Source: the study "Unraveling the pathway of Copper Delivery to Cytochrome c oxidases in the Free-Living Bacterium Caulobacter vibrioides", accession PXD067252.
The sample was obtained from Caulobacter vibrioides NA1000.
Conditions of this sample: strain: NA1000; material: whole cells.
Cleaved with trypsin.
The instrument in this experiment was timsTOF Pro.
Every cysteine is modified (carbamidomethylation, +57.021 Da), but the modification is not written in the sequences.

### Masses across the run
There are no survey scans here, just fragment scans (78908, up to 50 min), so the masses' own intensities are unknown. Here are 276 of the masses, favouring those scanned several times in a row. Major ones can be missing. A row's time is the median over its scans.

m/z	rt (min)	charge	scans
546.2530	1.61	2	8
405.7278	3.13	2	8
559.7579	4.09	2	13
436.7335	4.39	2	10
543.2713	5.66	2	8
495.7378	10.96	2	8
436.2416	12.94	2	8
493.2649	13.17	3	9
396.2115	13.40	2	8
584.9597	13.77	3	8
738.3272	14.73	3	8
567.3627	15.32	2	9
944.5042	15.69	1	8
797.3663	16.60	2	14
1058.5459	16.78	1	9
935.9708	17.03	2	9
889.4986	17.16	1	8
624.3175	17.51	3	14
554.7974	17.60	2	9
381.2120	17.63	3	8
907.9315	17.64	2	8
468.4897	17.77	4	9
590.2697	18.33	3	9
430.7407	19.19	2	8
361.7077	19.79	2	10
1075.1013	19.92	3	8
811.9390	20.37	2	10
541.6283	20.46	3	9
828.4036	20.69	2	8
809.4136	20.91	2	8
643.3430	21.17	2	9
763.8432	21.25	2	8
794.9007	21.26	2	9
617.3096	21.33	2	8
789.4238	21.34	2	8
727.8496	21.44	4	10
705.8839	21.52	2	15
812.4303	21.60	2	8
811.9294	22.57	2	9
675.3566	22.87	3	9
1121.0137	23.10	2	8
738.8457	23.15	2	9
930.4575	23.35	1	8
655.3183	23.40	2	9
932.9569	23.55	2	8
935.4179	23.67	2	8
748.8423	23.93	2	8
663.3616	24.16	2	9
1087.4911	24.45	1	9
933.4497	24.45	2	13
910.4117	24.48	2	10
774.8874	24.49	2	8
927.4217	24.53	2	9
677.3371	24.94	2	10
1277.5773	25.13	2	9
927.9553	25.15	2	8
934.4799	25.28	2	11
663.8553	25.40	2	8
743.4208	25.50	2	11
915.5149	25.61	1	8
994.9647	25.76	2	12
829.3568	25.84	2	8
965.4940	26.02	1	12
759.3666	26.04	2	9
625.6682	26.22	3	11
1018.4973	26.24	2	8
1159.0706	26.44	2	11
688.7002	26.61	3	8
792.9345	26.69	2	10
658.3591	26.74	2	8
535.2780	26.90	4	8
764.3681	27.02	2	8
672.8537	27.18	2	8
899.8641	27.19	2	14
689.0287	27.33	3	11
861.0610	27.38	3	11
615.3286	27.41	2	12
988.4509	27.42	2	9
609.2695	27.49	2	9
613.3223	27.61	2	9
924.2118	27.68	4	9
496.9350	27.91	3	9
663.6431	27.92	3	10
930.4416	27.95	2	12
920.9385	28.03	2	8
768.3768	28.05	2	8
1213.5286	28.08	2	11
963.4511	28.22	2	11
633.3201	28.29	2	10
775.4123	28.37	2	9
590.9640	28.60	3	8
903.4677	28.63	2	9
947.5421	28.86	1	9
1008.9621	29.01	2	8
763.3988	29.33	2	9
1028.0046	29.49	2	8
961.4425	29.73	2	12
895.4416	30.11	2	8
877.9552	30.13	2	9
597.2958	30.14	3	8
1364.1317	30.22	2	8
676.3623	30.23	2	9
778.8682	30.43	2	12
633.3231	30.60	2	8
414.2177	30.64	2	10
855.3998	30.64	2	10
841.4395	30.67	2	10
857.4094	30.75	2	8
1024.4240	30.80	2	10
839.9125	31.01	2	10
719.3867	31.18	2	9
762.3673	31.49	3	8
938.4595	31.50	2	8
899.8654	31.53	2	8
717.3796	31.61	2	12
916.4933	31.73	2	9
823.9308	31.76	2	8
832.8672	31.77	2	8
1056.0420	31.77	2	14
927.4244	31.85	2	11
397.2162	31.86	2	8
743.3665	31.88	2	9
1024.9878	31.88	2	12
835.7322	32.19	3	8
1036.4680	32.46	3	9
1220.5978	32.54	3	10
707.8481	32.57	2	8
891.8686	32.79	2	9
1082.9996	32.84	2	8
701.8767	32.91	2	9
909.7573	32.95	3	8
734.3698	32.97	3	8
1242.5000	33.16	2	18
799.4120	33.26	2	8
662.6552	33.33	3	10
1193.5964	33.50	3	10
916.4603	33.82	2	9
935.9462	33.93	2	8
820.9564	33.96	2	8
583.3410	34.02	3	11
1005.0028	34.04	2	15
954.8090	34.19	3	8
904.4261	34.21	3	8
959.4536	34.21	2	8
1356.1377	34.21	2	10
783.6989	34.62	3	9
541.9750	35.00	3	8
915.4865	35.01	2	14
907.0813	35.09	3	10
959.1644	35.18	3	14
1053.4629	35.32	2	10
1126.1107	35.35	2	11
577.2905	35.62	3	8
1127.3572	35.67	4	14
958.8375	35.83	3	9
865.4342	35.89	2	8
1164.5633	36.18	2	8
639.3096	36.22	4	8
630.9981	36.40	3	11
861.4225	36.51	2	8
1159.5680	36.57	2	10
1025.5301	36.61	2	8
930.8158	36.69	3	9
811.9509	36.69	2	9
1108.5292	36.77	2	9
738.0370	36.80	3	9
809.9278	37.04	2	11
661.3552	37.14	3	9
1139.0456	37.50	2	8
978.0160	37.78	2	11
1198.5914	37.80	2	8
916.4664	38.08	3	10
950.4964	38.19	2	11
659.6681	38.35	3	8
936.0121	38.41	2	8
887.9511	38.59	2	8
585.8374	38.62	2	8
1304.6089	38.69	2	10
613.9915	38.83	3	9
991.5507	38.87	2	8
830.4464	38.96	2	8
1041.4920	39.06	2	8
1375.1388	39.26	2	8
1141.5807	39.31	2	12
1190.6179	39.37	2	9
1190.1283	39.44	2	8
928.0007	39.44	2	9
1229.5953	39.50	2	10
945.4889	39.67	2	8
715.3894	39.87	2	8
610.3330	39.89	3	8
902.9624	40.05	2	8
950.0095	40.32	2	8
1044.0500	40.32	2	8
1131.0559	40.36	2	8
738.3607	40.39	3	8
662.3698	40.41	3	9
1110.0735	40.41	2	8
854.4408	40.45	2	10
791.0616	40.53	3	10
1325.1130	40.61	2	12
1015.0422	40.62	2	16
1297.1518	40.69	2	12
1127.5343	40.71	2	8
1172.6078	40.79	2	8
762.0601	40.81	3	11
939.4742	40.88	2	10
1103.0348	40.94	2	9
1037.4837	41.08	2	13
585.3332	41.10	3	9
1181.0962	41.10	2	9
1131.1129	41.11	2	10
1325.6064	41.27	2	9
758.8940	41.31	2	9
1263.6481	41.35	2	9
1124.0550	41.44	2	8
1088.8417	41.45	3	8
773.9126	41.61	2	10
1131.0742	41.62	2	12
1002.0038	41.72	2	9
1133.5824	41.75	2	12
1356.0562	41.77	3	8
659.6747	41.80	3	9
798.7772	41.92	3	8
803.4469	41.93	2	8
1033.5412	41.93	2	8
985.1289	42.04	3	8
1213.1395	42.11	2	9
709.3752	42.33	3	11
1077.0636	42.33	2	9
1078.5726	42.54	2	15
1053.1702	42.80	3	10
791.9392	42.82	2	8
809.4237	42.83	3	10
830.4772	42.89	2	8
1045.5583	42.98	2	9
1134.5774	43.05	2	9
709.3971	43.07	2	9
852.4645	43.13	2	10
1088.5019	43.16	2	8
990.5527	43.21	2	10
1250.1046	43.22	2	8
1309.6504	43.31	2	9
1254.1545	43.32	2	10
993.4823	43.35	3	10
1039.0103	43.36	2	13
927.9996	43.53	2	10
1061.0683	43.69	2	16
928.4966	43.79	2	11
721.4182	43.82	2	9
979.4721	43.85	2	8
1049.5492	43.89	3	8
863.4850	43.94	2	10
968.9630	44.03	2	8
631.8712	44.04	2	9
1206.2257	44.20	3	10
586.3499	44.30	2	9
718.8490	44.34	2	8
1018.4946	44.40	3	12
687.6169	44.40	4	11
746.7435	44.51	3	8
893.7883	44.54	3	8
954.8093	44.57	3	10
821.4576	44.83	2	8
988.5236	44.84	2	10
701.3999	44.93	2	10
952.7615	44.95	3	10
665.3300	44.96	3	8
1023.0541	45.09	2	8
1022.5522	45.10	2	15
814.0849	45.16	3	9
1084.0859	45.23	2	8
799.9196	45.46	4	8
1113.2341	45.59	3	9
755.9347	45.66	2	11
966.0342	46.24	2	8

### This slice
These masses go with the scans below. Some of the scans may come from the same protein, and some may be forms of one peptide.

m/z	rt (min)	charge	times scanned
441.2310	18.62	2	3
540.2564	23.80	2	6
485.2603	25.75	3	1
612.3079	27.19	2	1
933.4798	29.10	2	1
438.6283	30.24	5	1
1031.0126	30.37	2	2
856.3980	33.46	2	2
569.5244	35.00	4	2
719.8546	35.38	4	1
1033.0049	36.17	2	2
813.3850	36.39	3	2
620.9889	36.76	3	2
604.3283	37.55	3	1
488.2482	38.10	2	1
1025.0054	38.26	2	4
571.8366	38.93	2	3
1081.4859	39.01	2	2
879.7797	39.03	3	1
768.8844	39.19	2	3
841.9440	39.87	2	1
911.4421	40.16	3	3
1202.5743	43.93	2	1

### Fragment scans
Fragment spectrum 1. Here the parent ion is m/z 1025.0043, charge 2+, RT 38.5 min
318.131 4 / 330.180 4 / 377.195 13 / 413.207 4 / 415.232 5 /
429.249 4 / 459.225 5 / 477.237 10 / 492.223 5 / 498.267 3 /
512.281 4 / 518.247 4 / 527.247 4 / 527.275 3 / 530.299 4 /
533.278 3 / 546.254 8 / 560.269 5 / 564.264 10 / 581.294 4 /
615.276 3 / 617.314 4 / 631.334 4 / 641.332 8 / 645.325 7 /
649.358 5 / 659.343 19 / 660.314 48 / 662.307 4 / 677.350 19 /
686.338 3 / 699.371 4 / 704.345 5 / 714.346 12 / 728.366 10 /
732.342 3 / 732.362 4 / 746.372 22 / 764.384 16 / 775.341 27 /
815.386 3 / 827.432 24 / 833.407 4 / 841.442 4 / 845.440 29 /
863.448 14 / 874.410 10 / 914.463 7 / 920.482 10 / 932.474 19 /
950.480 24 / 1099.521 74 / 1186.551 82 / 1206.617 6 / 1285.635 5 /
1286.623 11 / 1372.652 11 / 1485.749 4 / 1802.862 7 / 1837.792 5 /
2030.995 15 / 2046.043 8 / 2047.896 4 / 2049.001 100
Possible identities:
1. FVTESLSVSPQVDPADMAR: 0.99
Interpreted peaks: 318.13 TES internal, 330.18 b3-H2O, 377.20 y3, 459.23 b4-H2O, 477.24 b4, 492.22 y4, 546.25 b5-H2O, 564.26 b5, 649.36 a6, 659.34 b6-H2O, 660.31 y6, 677.35 b6, 746.37 b7-H2O, 764.38 b7, 775.34 y7, 845.44 b8-H2O, 863.45 b8, 874.41 y8, 932.47 b9-H2O, 950.48 b9, 1099.52 y10, 1186.55 y11, 1372.65 y13, 1485.75 y14, 1802.86 y17, 2049.00 p

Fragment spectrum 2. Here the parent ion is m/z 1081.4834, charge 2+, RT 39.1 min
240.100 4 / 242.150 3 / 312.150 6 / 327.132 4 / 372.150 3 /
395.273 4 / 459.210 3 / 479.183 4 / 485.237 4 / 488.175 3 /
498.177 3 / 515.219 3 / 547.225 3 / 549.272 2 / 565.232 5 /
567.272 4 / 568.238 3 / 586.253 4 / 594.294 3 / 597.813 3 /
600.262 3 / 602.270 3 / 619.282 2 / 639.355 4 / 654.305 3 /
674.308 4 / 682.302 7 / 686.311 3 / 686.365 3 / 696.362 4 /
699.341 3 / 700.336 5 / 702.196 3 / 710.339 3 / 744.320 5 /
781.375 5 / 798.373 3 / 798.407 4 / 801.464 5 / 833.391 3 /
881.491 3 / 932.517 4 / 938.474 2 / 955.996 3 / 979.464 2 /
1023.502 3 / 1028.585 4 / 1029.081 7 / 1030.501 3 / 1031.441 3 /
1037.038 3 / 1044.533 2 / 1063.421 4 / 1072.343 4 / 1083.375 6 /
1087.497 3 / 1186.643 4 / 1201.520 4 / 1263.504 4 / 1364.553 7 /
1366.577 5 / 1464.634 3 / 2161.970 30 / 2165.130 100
Possible identities:
1. VDDNAALVTGAEDFSM[Oxidation]YAEK: 0.90
Interpreted peaks: 498.18 b5-NH3, 515.22 b5, 568.24 b6-H2O, 586.25 b6, 682.30 b7-NH3, 699.34 b7, 744.32 y6, 781.38 b8-NH3, 798.41 b8, 938.47 b10-H2O, 1263.50 y11, 1364.55 y12, 2161.97 p

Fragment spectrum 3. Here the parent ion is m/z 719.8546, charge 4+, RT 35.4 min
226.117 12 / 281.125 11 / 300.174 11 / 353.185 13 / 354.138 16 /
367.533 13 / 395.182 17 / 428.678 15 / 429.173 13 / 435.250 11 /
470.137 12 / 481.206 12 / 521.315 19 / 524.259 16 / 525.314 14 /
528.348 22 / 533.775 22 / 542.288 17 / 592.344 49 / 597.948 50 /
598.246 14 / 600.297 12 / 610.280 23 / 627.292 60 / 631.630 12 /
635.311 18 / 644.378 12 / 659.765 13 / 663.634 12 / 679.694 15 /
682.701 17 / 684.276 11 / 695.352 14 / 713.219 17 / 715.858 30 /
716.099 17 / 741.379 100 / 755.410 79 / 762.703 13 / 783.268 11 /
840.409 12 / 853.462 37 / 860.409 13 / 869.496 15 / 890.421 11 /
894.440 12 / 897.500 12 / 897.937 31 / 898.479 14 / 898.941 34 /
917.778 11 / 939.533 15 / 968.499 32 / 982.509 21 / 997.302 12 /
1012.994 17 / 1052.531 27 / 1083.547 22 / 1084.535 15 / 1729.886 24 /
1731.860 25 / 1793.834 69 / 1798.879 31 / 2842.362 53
Possible identities:
1. AEKDPSILNNPQNEEEEALYAVM[Oxidation]KK: 0.90
Interpreted peaks: 521.32 y4, 528.35 y5-CH4SO, 592.34 y5, 598.25 PQNEE internal, 610.28 b6-H2O, 741.38 b7, 755.41 y6, 840.41 b15 2+, 897.94 y15 2+, 939.53 y8, 968.50 b9

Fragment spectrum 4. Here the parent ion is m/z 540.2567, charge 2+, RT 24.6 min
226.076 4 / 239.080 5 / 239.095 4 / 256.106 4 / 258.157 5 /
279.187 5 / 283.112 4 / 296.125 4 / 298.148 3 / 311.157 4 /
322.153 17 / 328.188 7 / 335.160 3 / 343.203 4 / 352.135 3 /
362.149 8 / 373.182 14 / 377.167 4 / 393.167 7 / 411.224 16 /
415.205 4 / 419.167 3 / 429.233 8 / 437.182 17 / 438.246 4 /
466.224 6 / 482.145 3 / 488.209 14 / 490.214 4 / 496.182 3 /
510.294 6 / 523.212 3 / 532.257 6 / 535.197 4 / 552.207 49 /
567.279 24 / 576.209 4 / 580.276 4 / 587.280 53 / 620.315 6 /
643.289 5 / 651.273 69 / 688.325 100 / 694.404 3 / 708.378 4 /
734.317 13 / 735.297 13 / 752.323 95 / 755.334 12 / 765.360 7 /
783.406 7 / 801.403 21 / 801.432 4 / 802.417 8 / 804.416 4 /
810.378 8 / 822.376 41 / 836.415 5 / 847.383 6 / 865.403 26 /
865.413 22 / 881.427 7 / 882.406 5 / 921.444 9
Possible identities:
1. DVITVDDM[Oxidation]R: 0.99
Interpreted peaks: 258.16 y2-CH4SO, 322.15 y2, 328.19 b3, 373.18 y3-CH4SO, 411.22 b4-H2O, 419.17 y3-H2O, 429.23 b4, 437.18 y3, 488.21 y4-CH4SO, 510.29 b5-H2O, 552.21 y4, 587.28 y5-CH4SO, 651.27 y5, 688.33 y6-CH4SO, 734.32 y6-H2O, 735.30 y6-NH3, 752.32 y6, 847.38 y7-H2O, 865.41 y7

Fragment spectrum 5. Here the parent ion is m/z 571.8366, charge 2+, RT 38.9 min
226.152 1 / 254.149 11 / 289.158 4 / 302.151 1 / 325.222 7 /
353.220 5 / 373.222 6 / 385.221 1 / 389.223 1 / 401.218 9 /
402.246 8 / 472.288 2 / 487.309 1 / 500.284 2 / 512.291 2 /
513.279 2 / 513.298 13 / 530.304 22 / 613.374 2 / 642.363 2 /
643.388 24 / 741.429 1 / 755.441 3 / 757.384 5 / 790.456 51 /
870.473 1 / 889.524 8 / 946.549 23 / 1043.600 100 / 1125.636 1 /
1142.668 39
Possible identities:
1. VPGVFIQLGGR: 0.99
Interpreted peaks: 226.15 a3, 254.15 b3, 289.16 y3, 325.22 a4, 353.22 b4, 385.22 y4-NH3, 401.22 PGVF internal, 402.25 y4, 472.29 a5, 500.28 b5, 513.28 y5-NH3, 530.30 y5, 613.37 b6, 642.36 PGVFIQ internal, 643.39 y6, 741.43 b7, 790.46 y7, 889.52 y8, 946.55 y9, 1043.60 y10, 1142.67 p

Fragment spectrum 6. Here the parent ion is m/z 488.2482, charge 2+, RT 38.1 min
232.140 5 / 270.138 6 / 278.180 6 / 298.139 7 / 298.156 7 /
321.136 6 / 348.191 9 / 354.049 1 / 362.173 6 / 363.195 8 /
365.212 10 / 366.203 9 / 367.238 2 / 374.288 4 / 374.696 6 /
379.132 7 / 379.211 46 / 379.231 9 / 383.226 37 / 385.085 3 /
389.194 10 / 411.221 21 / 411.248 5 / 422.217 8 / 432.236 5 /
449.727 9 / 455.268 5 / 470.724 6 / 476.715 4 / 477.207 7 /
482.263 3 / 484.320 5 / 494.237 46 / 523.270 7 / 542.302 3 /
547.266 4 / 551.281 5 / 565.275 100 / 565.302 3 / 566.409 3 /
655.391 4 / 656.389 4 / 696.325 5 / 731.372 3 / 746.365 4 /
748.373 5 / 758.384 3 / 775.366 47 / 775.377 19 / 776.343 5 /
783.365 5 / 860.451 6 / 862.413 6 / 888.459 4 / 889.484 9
Possible identities:
1. DIS[Dehydrated]LADFGR: 0.55
2. D[Dehydrated]ISLADFGR: 0.30
Interpreted peaks for the leading candidate: 232.14 y2, 298.14 b3, 379.21 y3, 411.22 b4, 422.22 y8-NH3 2+, 477.21 y4-NH3, 482.26 b5, 494.24 y4, 547.27 y5-H2O, 565.28 y5, 783.37 b8-H2O, 860.45 y8

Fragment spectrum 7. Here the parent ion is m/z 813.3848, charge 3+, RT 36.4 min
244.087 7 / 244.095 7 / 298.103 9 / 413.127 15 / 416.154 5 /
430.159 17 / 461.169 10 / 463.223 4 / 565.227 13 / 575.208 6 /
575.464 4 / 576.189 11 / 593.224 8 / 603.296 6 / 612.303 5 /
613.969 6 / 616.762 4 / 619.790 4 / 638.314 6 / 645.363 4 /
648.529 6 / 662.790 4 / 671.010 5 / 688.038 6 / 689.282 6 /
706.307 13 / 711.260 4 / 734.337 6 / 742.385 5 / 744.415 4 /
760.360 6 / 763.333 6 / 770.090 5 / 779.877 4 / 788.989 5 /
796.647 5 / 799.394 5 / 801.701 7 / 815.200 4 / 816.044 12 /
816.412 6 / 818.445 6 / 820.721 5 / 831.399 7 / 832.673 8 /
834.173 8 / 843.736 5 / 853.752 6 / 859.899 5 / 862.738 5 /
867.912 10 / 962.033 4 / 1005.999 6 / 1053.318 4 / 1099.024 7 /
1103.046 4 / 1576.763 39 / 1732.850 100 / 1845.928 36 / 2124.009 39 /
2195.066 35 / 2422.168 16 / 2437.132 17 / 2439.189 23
Possible identities:
1. DQADYIGVPEAGPFKPDHYRY: 0.90
Interpreted peaks: 244.10 b2, 298.10 b3-NH3, 413.13 b4-NH3, 430.16 b4, 463.22 ADYI internal, 565.23 a5, 575.21 b5-H2O, 576.19 b5-NH3, 593.22 b5, 603.30 y9-NH3 2+, 638.31 y4, 689.28 b6-NH3, 706.31 b6, 763.33 b7, 779.88 y13-H2O 2+, 1576.76 y13, 1732.85 y15, 1845.93 y16, 2124.01 y18, 2195.07 y19

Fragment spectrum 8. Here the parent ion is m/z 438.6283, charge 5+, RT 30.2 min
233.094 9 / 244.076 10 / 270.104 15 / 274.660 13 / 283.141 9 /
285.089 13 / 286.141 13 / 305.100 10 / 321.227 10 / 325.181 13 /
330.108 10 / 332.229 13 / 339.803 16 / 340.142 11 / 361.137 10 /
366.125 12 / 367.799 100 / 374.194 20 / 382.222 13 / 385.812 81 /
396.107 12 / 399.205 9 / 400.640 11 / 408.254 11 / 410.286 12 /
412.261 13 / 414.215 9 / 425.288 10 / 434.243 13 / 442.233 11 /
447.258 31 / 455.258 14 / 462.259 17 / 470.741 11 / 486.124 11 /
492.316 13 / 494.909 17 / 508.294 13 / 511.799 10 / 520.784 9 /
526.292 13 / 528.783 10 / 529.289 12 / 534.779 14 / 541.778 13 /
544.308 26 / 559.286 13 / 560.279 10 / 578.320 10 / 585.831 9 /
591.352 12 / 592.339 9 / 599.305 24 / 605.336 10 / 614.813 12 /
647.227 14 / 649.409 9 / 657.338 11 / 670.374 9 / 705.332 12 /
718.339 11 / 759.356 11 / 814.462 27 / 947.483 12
Possible identities:
1. WDEIKPQVHHVEFPDGKK: 0.60
Interpreted peaks: 332.23 y3, 447.26 y4, 526.29 y5-H2O, 528.78 y9 2+, 529.29 y9 2+ 13C, 544.31 y5

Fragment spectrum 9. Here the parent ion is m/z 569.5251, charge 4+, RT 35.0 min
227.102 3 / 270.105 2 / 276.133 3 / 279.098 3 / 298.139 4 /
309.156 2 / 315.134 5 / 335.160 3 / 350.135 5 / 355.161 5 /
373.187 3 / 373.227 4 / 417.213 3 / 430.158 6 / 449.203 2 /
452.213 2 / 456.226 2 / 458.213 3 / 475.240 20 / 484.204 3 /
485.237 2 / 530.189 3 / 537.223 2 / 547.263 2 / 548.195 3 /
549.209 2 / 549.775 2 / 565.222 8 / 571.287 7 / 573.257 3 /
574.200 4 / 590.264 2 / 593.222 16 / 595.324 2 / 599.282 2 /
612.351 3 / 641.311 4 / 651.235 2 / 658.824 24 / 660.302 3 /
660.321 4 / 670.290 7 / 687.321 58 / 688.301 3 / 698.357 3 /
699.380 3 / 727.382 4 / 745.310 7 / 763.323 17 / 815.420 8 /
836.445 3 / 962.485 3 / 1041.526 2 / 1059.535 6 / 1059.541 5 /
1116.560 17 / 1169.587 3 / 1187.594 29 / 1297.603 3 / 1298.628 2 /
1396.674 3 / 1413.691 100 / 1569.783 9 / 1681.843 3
Relative to scan 7, the neutral mass is about 163.06 Da lighter. The peaks in common include that scan's b4, b5 and b7. Shifted by that mass: that scan's y4 to 475.24 (y3 here), y13 to 1413.69 (y12 here), y15 to 1569.78 (y14 here).
Possible identities:
1. DQADYIGVPEAGPFKPDHYR: 0.99
Interpreted peaks: 227.10 PE internal, 279.10 DY internal, 298.14 PEA internal, 315.13 b3, 335.16 y5-H2O 2+, 350.14 ADY internal, 355.16 PEAG internal, 373.19 AGPF internal, 373.23 PFK internal, 430.16 b4, 449.20 DYIG internal, 452.21 PEAGP internal, 458.21 y3-NH3, 475.24 y3, 549.78 y9-H2O 2+, 565.22 a5, 590.26 y4, 593.22 b5, 599.28 PEAGPF internal, 658.82 y11 2+, 670.29 y5-NH3, 687.32 y5, 688.30 b6-H2O, 745.31 b7-H2O, 763.32 b7, 815.42 y6, 962.49 y7, 1041.53 y8-H2O, 1059.54 y8, 1116.56 y9, 1169.59 y10-H2O, 1187.59 y10, 1298.63 y11-H2O, 1396.67 y12-NH3, 1413.69 y12, 1569.78 y14

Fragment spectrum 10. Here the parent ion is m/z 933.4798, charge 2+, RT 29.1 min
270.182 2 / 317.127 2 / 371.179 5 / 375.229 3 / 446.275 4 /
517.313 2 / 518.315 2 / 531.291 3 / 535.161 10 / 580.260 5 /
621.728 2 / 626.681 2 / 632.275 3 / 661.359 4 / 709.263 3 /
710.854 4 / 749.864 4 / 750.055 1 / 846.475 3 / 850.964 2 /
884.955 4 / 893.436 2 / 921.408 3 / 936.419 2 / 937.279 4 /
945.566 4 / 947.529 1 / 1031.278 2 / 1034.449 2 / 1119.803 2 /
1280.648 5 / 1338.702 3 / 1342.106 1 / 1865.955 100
Possible identities:
1. VAVVCGYGDVGKGSAASLR: 0.90
Interpreted peaks: 270.18 b3, 375.23 y3, 446.28 y4, 517.31 y5, 661.36 y7, 710.85 b15 2+, 846.48 y9, 921.41 b9, 945.57 y10, 1280.65 y13, 1865.96 p

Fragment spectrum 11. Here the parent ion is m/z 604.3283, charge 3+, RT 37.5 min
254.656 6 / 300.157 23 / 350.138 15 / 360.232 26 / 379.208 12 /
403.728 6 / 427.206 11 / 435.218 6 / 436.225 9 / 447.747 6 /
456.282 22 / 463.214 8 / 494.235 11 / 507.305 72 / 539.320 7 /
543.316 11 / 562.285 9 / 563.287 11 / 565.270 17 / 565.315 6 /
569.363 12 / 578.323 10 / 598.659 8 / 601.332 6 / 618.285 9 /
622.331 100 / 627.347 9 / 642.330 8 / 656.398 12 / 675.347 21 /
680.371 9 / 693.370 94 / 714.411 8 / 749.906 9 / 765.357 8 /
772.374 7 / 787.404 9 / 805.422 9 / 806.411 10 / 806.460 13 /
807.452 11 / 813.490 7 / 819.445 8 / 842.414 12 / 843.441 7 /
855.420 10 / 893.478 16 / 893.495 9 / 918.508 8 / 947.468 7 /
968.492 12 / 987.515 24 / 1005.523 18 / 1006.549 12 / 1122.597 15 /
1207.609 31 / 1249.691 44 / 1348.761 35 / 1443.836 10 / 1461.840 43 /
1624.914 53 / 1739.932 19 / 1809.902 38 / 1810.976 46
Possible identities:
1. ADYIVKDISLADFGRK: 0.99
Interpreted peaks: 300.16 LAD internal, 350.14 b3, 360.23 y3, 403.73 y7 2+, 456.28 IVKD internal, 463.21 b4, 507.31 y4, 562.29 b5, 598.66 p-NH3 3+, 622.33 y5, 675.35 y6-H2O, 693.37 y6, 787.40 b7-H2O, 805.42 b7, 806.46 y7, 893.48 y8, 918.51 b8, 987.52 b9-H2O, 1005.52 b9, 1006.55 y9, 1249.69 y11, 1348.76 y12, 1443.84 y13-H2O, 1461.84 y13, 1624.91 y14, 1739.93 y15, 1810.98 p
Probable co-eluting peptide: AAFHLWEIAEAAHSTR (3+, m/z 603.97): 427.21 b4, 642.33 y6, 842.41 y8, 855.42 b7

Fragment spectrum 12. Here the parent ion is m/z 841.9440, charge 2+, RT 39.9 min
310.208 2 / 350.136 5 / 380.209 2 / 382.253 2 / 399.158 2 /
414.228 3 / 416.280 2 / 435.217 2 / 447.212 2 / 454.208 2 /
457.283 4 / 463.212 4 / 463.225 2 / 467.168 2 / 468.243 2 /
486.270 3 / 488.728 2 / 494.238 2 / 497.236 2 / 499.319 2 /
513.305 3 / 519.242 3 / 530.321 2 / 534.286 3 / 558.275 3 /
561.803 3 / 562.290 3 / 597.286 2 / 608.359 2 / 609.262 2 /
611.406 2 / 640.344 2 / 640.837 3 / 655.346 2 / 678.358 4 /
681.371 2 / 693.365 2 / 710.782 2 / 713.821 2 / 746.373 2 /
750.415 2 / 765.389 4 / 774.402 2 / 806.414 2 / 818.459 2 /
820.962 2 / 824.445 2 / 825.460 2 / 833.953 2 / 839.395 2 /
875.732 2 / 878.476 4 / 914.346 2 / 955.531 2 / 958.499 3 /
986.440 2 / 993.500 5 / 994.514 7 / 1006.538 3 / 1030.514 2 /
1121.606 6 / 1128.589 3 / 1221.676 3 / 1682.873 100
Relative to scan 11, this peptide measures about 128.09 Da lighter. Recurring here: scan 11's b3, b4 and b5. Moved by the same mass: scan 11's y5 to 494.24 (y4 here), y7 to 678.36 (y6 here), y8 to 765.39 (y7 here), y9 to 878.48 (y8 here), y11 to 1121.61 (y10 here).
Possible identities:
1. ADYIVKDISLADFGR: 0.99
Interpreted peaks: 350.14 b3, 463.23 b4, 494.24 y4, 562.29 b5, 678.36 y6, 746.37 b14-NH3 2+, 765.39 y7, 806.41 y14 2+, 878.48 y8, 993.50 y9, 1121.61 y10, 1682.87 p

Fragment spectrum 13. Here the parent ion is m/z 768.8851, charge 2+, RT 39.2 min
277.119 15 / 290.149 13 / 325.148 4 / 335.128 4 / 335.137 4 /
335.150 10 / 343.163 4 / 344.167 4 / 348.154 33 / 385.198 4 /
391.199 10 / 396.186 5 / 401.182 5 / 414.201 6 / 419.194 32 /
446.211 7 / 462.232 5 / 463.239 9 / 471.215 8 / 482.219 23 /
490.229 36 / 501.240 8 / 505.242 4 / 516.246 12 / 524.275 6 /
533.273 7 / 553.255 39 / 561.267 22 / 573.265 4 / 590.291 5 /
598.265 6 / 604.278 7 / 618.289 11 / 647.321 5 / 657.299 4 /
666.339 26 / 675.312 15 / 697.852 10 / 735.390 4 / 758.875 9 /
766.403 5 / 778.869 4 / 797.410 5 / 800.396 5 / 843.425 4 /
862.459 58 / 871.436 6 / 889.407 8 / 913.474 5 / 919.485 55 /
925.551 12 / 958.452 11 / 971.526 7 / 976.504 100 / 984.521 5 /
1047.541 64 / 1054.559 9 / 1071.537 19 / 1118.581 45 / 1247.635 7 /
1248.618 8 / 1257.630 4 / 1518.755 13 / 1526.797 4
Possible identities:
1. AAFEAAGGPVLAFCR: 0.99
Interpreted peaks: 277.12 FE internal, 290.15 b3, 335.15 y2, 348.15 AFE internal, 391.20 a4, 401.18 b4-H2O, 419.19 b4, 462.23 a5, 482.22 y3, 490.23 b5, 524.28 y10 2+, 533.27 a6, 553.26 y4, 561.27 b6, 590.29 a7, 618.29 b7, 657.30 b8-H2O, 666.34 y5, 675.31 b8, 697.85 y13 2+, 862.46 y7, 871.44 b10, 919.49 y8, 976.50 y9, 984.52 b11, 1047.54 y10, 1118.58 y11, 1247.64 y12

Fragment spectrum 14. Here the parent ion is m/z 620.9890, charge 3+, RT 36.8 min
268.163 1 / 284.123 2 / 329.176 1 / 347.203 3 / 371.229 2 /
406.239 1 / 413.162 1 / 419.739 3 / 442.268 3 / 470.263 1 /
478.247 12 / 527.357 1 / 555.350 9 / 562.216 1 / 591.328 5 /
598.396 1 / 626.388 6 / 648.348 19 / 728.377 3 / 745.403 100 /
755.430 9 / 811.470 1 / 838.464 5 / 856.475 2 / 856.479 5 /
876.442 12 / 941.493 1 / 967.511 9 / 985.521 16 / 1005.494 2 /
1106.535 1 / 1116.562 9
Possible identities:
1. KEIAIAETEMPGLMATR: 0.99
Interpreted peaks: 347.20 y3, 371.23 b3, 419.74 b8-H2O 2+, 442.27 b4, 478.25 y4, 527.36 a5, 555.35 b5, 591.33 y5, 598.40 a6, 626.39 b6, 648.35 y6, 728.38 y7-NH3, 745.40 y7, 755.43 b7, 838.46 b8-H2O, 856.48 b8, 876.44 y8, 967.51 b9-H2O, 985.52 b9, 1005.49 y9, 1106.54 y10, 1116.56 b10

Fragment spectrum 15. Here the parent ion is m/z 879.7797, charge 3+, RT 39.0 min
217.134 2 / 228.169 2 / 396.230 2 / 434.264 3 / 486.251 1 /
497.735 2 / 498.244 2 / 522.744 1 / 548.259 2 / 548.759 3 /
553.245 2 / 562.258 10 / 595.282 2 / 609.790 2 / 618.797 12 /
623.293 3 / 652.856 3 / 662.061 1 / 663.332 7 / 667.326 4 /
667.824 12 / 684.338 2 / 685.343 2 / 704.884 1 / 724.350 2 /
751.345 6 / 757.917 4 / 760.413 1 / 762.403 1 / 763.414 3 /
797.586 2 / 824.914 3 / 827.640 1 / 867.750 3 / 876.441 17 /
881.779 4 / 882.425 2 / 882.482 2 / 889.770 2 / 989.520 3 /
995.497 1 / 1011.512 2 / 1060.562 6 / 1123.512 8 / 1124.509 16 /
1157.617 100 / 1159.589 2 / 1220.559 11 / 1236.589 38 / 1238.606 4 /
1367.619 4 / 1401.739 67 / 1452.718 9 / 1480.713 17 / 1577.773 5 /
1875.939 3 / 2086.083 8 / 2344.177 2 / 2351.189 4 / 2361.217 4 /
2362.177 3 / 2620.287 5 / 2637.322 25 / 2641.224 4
Possible identities:
1. LYQM[Oxidation]AQKDELPFPAINVNDSVTK: 0.99
Interpreted peaks: 434.26 y4, 497.74 b8 2+, 553.25 b9-H2O 2+, 562.26 b9 2+, 609.79 b10-H2O 2+, 618.80 b10 2+, 623.29 b5, 652.86 y12 2+, 663.33 y6, 667.33 b11 2+, 751.35 b6, 757.92 y14 2+, 762.40 y7, 824.91 b14 2+, 876.44 y8, 989.52 y9, 1060.56 y10, 1123.51 b9, 1157.62 y11, 1236.59 b10, 1401.74 y13, 1452.72 a12, 1480.71 b12, 1577.77 b13, 1875.94 b16, 2086.08 y19, 2344.18 y21-NH3, 2361.22 y21, 2637.32 p

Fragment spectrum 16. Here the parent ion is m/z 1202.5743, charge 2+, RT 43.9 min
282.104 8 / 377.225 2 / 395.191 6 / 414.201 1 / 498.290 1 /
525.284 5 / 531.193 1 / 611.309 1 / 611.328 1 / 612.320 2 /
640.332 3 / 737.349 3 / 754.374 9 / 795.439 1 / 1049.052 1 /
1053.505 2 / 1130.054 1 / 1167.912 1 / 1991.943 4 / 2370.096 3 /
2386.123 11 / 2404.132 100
Possible identities:
1. DPSILNNPQNEEEEALYAVMK: 0.90
Interpreted peaks: 282.10 b3-H2O, 377.23 y3, 395.19 b4-H2O, 611.33 y5, 640.33 b6, 737.35 b7-NH3, 754.37 b7, 795.44 y7, 1991.94 y17, 2404.13 p

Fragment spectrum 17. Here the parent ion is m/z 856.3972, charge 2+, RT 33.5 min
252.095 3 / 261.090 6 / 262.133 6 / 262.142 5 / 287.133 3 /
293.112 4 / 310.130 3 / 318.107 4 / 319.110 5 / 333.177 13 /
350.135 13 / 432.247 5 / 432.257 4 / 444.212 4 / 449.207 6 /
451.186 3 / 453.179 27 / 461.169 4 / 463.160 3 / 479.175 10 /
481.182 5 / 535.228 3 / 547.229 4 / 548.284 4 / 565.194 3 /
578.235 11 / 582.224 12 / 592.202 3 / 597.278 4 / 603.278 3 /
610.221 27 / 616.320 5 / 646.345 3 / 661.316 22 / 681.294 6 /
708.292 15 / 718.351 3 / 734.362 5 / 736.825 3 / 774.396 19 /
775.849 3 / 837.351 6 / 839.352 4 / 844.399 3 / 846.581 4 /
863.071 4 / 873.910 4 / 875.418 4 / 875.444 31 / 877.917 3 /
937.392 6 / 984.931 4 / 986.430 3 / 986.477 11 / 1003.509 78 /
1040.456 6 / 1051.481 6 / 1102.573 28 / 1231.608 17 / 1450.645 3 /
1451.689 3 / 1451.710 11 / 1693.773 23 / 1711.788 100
Possible identities:
1. MEGYEVQTLNDVADK: 0.99
Interpreted peaks: 261.09 b2, 262.14 y2, 293.11 YE internal, 318.11 b3, 333.18 y3, 350.14 EGY internal, 432.25 y4, 444.21 TLND internal, 449.21 GYEV internal, 453.18 a4, 463.16 b4-H2O, 479.18 EGYE internal, 481.18 b4, 582.22 a5, 592.20 b5-H2O, 610.22 b5, 616.32 y11 2+, 661.32 y6, 774.40 y7, 837.35 b7, 875.44 y8, 986.48 y9-NH3, 1003.51 y9, 1051.48 b9, 1102.57 y10, 1231.61 y11, 1450.65 b13, 1451.71 y13, 1711.79 p

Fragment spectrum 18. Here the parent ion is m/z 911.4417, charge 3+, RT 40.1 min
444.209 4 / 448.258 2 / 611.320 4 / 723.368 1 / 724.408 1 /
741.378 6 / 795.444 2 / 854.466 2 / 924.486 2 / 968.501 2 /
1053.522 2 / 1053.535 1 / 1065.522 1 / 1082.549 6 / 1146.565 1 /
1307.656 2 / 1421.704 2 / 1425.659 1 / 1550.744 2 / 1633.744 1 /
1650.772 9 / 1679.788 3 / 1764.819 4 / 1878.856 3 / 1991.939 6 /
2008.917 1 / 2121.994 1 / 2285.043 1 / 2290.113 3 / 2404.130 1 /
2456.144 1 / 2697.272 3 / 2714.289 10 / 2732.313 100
Relative to scan 16, the neutral mass is about 328.17 Da heavier. Shared peaks include that scan's y5, y7 and y17. Moved by the same mass: that scan's b6 to 968.50 (b9 here), b7 to 1082.55 (b10 here).
Possible identities:
1. AEKDPSILNNPQNEEEEALYAVMK: 0.99
Interpreted peaks: 444.21 b4, 448.26 y4, 611.32 y5, 723.37 b7-H2O, 724.41 y6, 741.38 b7, 795.44 y7, 854.47 b8, 924.49 y8, 968.50 b9, 1053.52 y9, 1065.52 b10-NH3, 1082.55 b10, 1307.66 b12, 1421.70 b13, 1425.66 y12, 1550.74 b14, 1633.74 y14-NH3, 1650.77 y14, 1679.79 b15, 1764.82 y15, 1878.86 y16, 1991.94 y17, 2008.92 b18, 2121.99 b19, 2285.04 b20, 2404.13 y21, 2732.31 p

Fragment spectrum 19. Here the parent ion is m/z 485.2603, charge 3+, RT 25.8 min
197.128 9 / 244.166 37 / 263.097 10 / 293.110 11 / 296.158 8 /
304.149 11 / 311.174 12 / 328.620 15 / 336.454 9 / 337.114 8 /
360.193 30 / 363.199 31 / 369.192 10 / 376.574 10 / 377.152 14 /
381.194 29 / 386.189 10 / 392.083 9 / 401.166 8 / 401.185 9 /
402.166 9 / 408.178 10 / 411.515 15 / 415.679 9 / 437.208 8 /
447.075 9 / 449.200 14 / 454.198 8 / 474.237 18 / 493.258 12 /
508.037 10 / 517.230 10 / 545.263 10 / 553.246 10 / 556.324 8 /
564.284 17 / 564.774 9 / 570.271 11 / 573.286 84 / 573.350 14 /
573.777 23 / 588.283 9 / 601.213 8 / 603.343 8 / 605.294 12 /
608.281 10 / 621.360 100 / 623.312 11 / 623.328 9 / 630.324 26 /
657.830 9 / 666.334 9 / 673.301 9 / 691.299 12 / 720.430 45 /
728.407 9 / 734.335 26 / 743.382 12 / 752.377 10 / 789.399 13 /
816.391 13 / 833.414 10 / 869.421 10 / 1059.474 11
Possible identities:
1. AKYENQVYTLPK: 0.90
Interpreted peaks: 244.17 y2, 363.20 b3, 474.24 b4-H2O, 588.28 b5-H2O, 603.34 y5-H2O, 621.36 y5, 720.43 y6, 734.34 b6, 816.39 b7-NH3, 833.41 b7

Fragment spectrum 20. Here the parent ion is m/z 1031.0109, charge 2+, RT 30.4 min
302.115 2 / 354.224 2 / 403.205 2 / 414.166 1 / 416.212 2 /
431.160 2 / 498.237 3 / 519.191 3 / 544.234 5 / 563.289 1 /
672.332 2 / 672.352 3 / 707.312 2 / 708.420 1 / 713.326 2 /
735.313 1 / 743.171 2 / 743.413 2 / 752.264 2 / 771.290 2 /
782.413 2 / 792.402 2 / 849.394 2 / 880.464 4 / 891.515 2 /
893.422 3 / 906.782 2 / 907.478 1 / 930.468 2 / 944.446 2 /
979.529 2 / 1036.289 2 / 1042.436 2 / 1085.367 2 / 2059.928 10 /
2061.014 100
Possible identities:
1. WDEIKPQVHHVEFPDGK: 0.90
Interpreted peaks: 302.12 b2, 416.21 y4, 431.16 b3, 544.23 b4, 563.29 y5, 672.33 b5, 880.46 y15 2+, 2061.01 p

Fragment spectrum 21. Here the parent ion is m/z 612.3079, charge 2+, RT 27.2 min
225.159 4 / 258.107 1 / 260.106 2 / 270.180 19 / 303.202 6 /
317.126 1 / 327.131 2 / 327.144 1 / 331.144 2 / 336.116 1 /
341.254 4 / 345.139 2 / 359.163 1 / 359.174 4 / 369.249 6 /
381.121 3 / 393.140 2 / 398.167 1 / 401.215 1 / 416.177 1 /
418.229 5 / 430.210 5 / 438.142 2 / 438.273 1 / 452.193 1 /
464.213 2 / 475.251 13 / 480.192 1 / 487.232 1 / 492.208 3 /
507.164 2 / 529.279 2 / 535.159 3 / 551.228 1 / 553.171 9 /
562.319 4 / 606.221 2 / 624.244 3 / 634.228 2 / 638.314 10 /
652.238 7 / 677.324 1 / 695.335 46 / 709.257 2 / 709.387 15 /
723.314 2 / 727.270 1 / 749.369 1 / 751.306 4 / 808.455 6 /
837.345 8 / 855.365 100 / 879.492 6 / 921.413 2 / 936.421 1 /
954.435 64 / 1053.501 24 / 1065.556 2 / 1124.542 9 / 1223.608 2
Relative to scan 10, this peptide measures about 642.34 Da lighter. Shared peaks include that scan's b3 and b9. Moved by the same mass: scan 10's y13 to 638.31 (y6 here).
Possible identities:
1. VAVVCGYGDVGK: 0.99
Interpreted peaks: 260.11 VC internal, 270.18 b3, 303.20 y3, 317.13 VCG internal, 336.12 YGD internal, 341.25 a4, 359.17 VVC internal, 369.25 b4, 381.12 CGY internal, 393.14 GYGD internal, 418.23 y4, 430.21 AVVC internal, 438.14 CGYG internal, 475.25 y5, 480.19 VCGY internal, 529.28 b5, 638.31 y6, 677.32 y7-H2O, 695.34 y7, 749.37 b7, 855.37 y8, 921.41 b9, 936.42 y9-H2O, 954.44 y9, 1053.50 y10, 1124.54 y11, 1223.61 p
Probable co-eluting peptide: ASGEAVFSTGVAK (2+, m/z 612.31): 345.14 b4, 416.18 b5, 562.32 y6, 709.39 y7, 808.46 y8, 879.49 y9, 1065.56 y11

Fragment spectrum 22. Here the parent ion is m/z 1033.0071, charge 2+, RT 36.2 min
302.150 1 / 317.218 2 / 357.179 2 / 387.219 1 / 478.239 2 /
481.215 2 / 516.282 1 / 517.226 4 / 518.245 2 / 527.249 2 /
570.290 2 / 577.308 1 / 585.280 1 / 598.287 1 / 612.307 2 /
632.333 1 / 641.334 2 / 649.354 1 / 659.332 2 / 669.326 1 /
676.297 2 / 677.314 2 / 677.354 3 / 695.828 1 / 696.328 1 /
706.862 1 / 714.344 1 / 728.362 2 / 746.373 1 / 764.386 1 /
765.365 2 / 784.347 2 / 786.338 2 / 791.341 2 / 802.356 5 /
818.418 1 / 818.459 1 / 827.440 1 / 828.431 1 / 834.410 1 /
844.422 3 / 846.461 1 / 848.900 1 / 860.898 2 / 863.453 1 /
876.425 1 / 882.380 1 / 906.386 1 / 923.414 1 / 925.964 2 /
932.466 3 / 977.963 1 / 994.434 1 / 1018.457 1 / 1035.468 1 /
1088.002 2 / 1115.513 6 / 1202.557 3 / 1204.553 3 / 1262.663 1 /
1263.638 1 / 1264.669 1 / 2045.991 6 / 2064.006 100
Relative to scan 1, this peptide measures about 16.01 Da heavier. Shared peaks include that scan's b6, b7 and b8. Shifted by that mass: that scan's y7 to 791.34, y10 to 1115.51, y11 to 1202.56.
Possible identities:
1. FVTESLSVSPQVDPADM[Oxidation]AR: 0.90
Interpreted peaks: 649.35 a6, 659.33 b6-H2O, 676.30 y6, 677.35 b6, 746.37 b7-H2O, 764.39 b7, 791.34 y7, 863.45 b8, 932.47 b9-H2O, 1018.46 y9, 1115.51 y10, 1202.56 y11

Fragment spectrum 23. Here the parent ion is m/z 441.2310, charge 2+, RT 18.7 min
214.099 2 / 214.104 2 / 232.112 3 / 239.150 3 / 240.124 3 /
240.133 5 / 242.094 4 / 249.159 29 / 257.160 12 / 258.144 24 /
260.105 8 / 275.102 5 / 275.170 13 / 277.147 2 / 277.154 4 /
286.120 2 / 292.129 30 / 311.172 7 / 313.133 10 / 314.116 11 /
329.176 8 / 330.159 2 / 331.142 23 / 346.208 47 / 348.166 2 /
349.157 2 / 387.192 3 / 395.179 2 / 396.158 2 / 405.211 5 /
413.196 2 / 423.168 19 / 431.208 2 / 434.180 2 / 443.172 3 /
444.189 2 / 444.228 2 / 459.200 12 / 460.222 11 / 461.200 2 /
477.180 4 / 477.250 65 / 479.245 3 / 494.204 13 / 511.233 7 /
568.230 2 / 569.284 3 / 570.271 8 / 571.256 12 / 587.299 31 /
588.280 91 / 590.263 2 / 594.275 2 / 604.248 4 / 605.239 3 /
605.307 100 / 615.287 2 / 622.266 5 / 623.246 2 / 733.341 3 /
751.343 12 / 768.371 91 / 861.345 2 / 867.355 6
Possible identities:
1. LYQMAQK: 0.99
Interpreted peaks: 232.11 QM-CO internal, 249.16 a2, 257.16 y2-H2O, 258.14 y2-NH3, 260.11 QM internal, 275.17 y2, 277.15 b2, 292.13 YQ internal, 329.18 y3-NH3, 331.14 QMA internal, 346.21 y3, 405.21 b3, 423.17 YQM internal, 459.20 QMAQ internal, 460.22 y4-NH3, 477.25 y4, 494.20 YQMA internal, 588.28 y5-NH3, 590.26 b5-NH3, 605.31 y5, 751.34 y6-NH3, 768.37 y6

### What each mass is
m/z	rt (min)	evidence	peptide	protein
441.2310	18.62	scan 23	LYQMAQK	ahcY
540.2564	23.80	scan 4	DVITVDDM[Oxidation]R	ahcY
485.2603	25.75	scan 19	AKYENQVYTLPK	ahcY
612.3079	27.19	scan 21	VAVVCGYGDVGK	ahcY
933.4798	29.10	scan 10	VAVVCGYGDVGKGSAASLR	ahcY
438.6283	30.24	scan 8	WDEIKPQVHHVEFPDGKK (uncertain)	ahcY, if the peptide is right
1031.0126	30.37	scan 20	WDEIKPQVHHVEFPDGK	ahcY
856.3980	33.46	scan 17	MEGYEVQTLNDVADK	ahcY
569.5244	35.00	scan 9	DQADYIGVPEAGPFKPDHYR	ahcY
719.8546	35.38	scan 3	AEKDPSILNNPQNEEEEALYAVM[Oxidation]KK	ahcY
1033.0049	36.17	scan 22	FVTESLSVSPQVDPADM[Oxidation]AR	Phosphatase (A0A0H3C6T6)
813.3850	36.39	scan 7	DQADYIGVPEAGPFKPDHYRY	ahcY
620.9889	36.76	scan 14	KEIAIAETEMPGLMATR	ahcY
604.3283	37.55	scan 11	ADYIVKDISLADFGRK	ahcY
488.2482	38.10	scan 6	DIS[Dehydrated]LADFGR (site uncertain)	ahcY
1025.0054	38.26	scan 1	FVTESLSVSPQVDPADMAR	Phosphatase (A0A0H3C6T6)
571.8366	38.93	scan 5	VPGVFIQLGGR	N-acyl-L-amino acid amidohydrolase (A0A0H3C9C6)
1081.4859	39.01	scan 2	VDDNAALVTGAEDFSM[Oxidation]YAEK	N-acyl-L-amino acid amidohydrolase (A0A0H3C9C6)
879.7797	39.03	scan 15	LYQM[Oxidation]AQKDELPFPAINVNDSVTK	ahcY
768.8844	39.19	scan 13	AAFEAAGGPVLAFCR	Phosphatase (A0A0H3C6T6)
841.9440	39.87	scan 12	ADYIVKDISLADFGR	ahcY
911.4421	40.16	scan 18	AEKDPSILNNPQNEEEEALYAVMK	ahcY
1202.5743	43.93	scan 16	DPSILNNPQNEEEEALYAVMK	ahcY

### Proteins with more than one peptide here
- Scans 1, 13 and 22: 2 peptides of Phosphatase (CCNA_00973, A0A0H3C6T6). These scans cover residues 6-24 and 81-95 of its 135 residues.
- Scans 2 and 5: 2 peptides of N-acyl-L-amino acid amidohydrolase (CCNA_02540, A0A0H3C9C6). These scans cover residues 360-390 of its 432 residues.
- Scans 3, 4, 6, 7, 9, 10, 11, 12, 14, 15, 16, 17, 18, 19, 20, 21 and 23: 17 peptides of Adenosylhomocysteinase (ahcY, Q9ABH0). These scans cover residues 2-33, 143-167, 197-219, 248-266, 287-301, 313-321, 349-365, 408-419 and 443-463 of its 463 residues. Scan 8 may belong here too.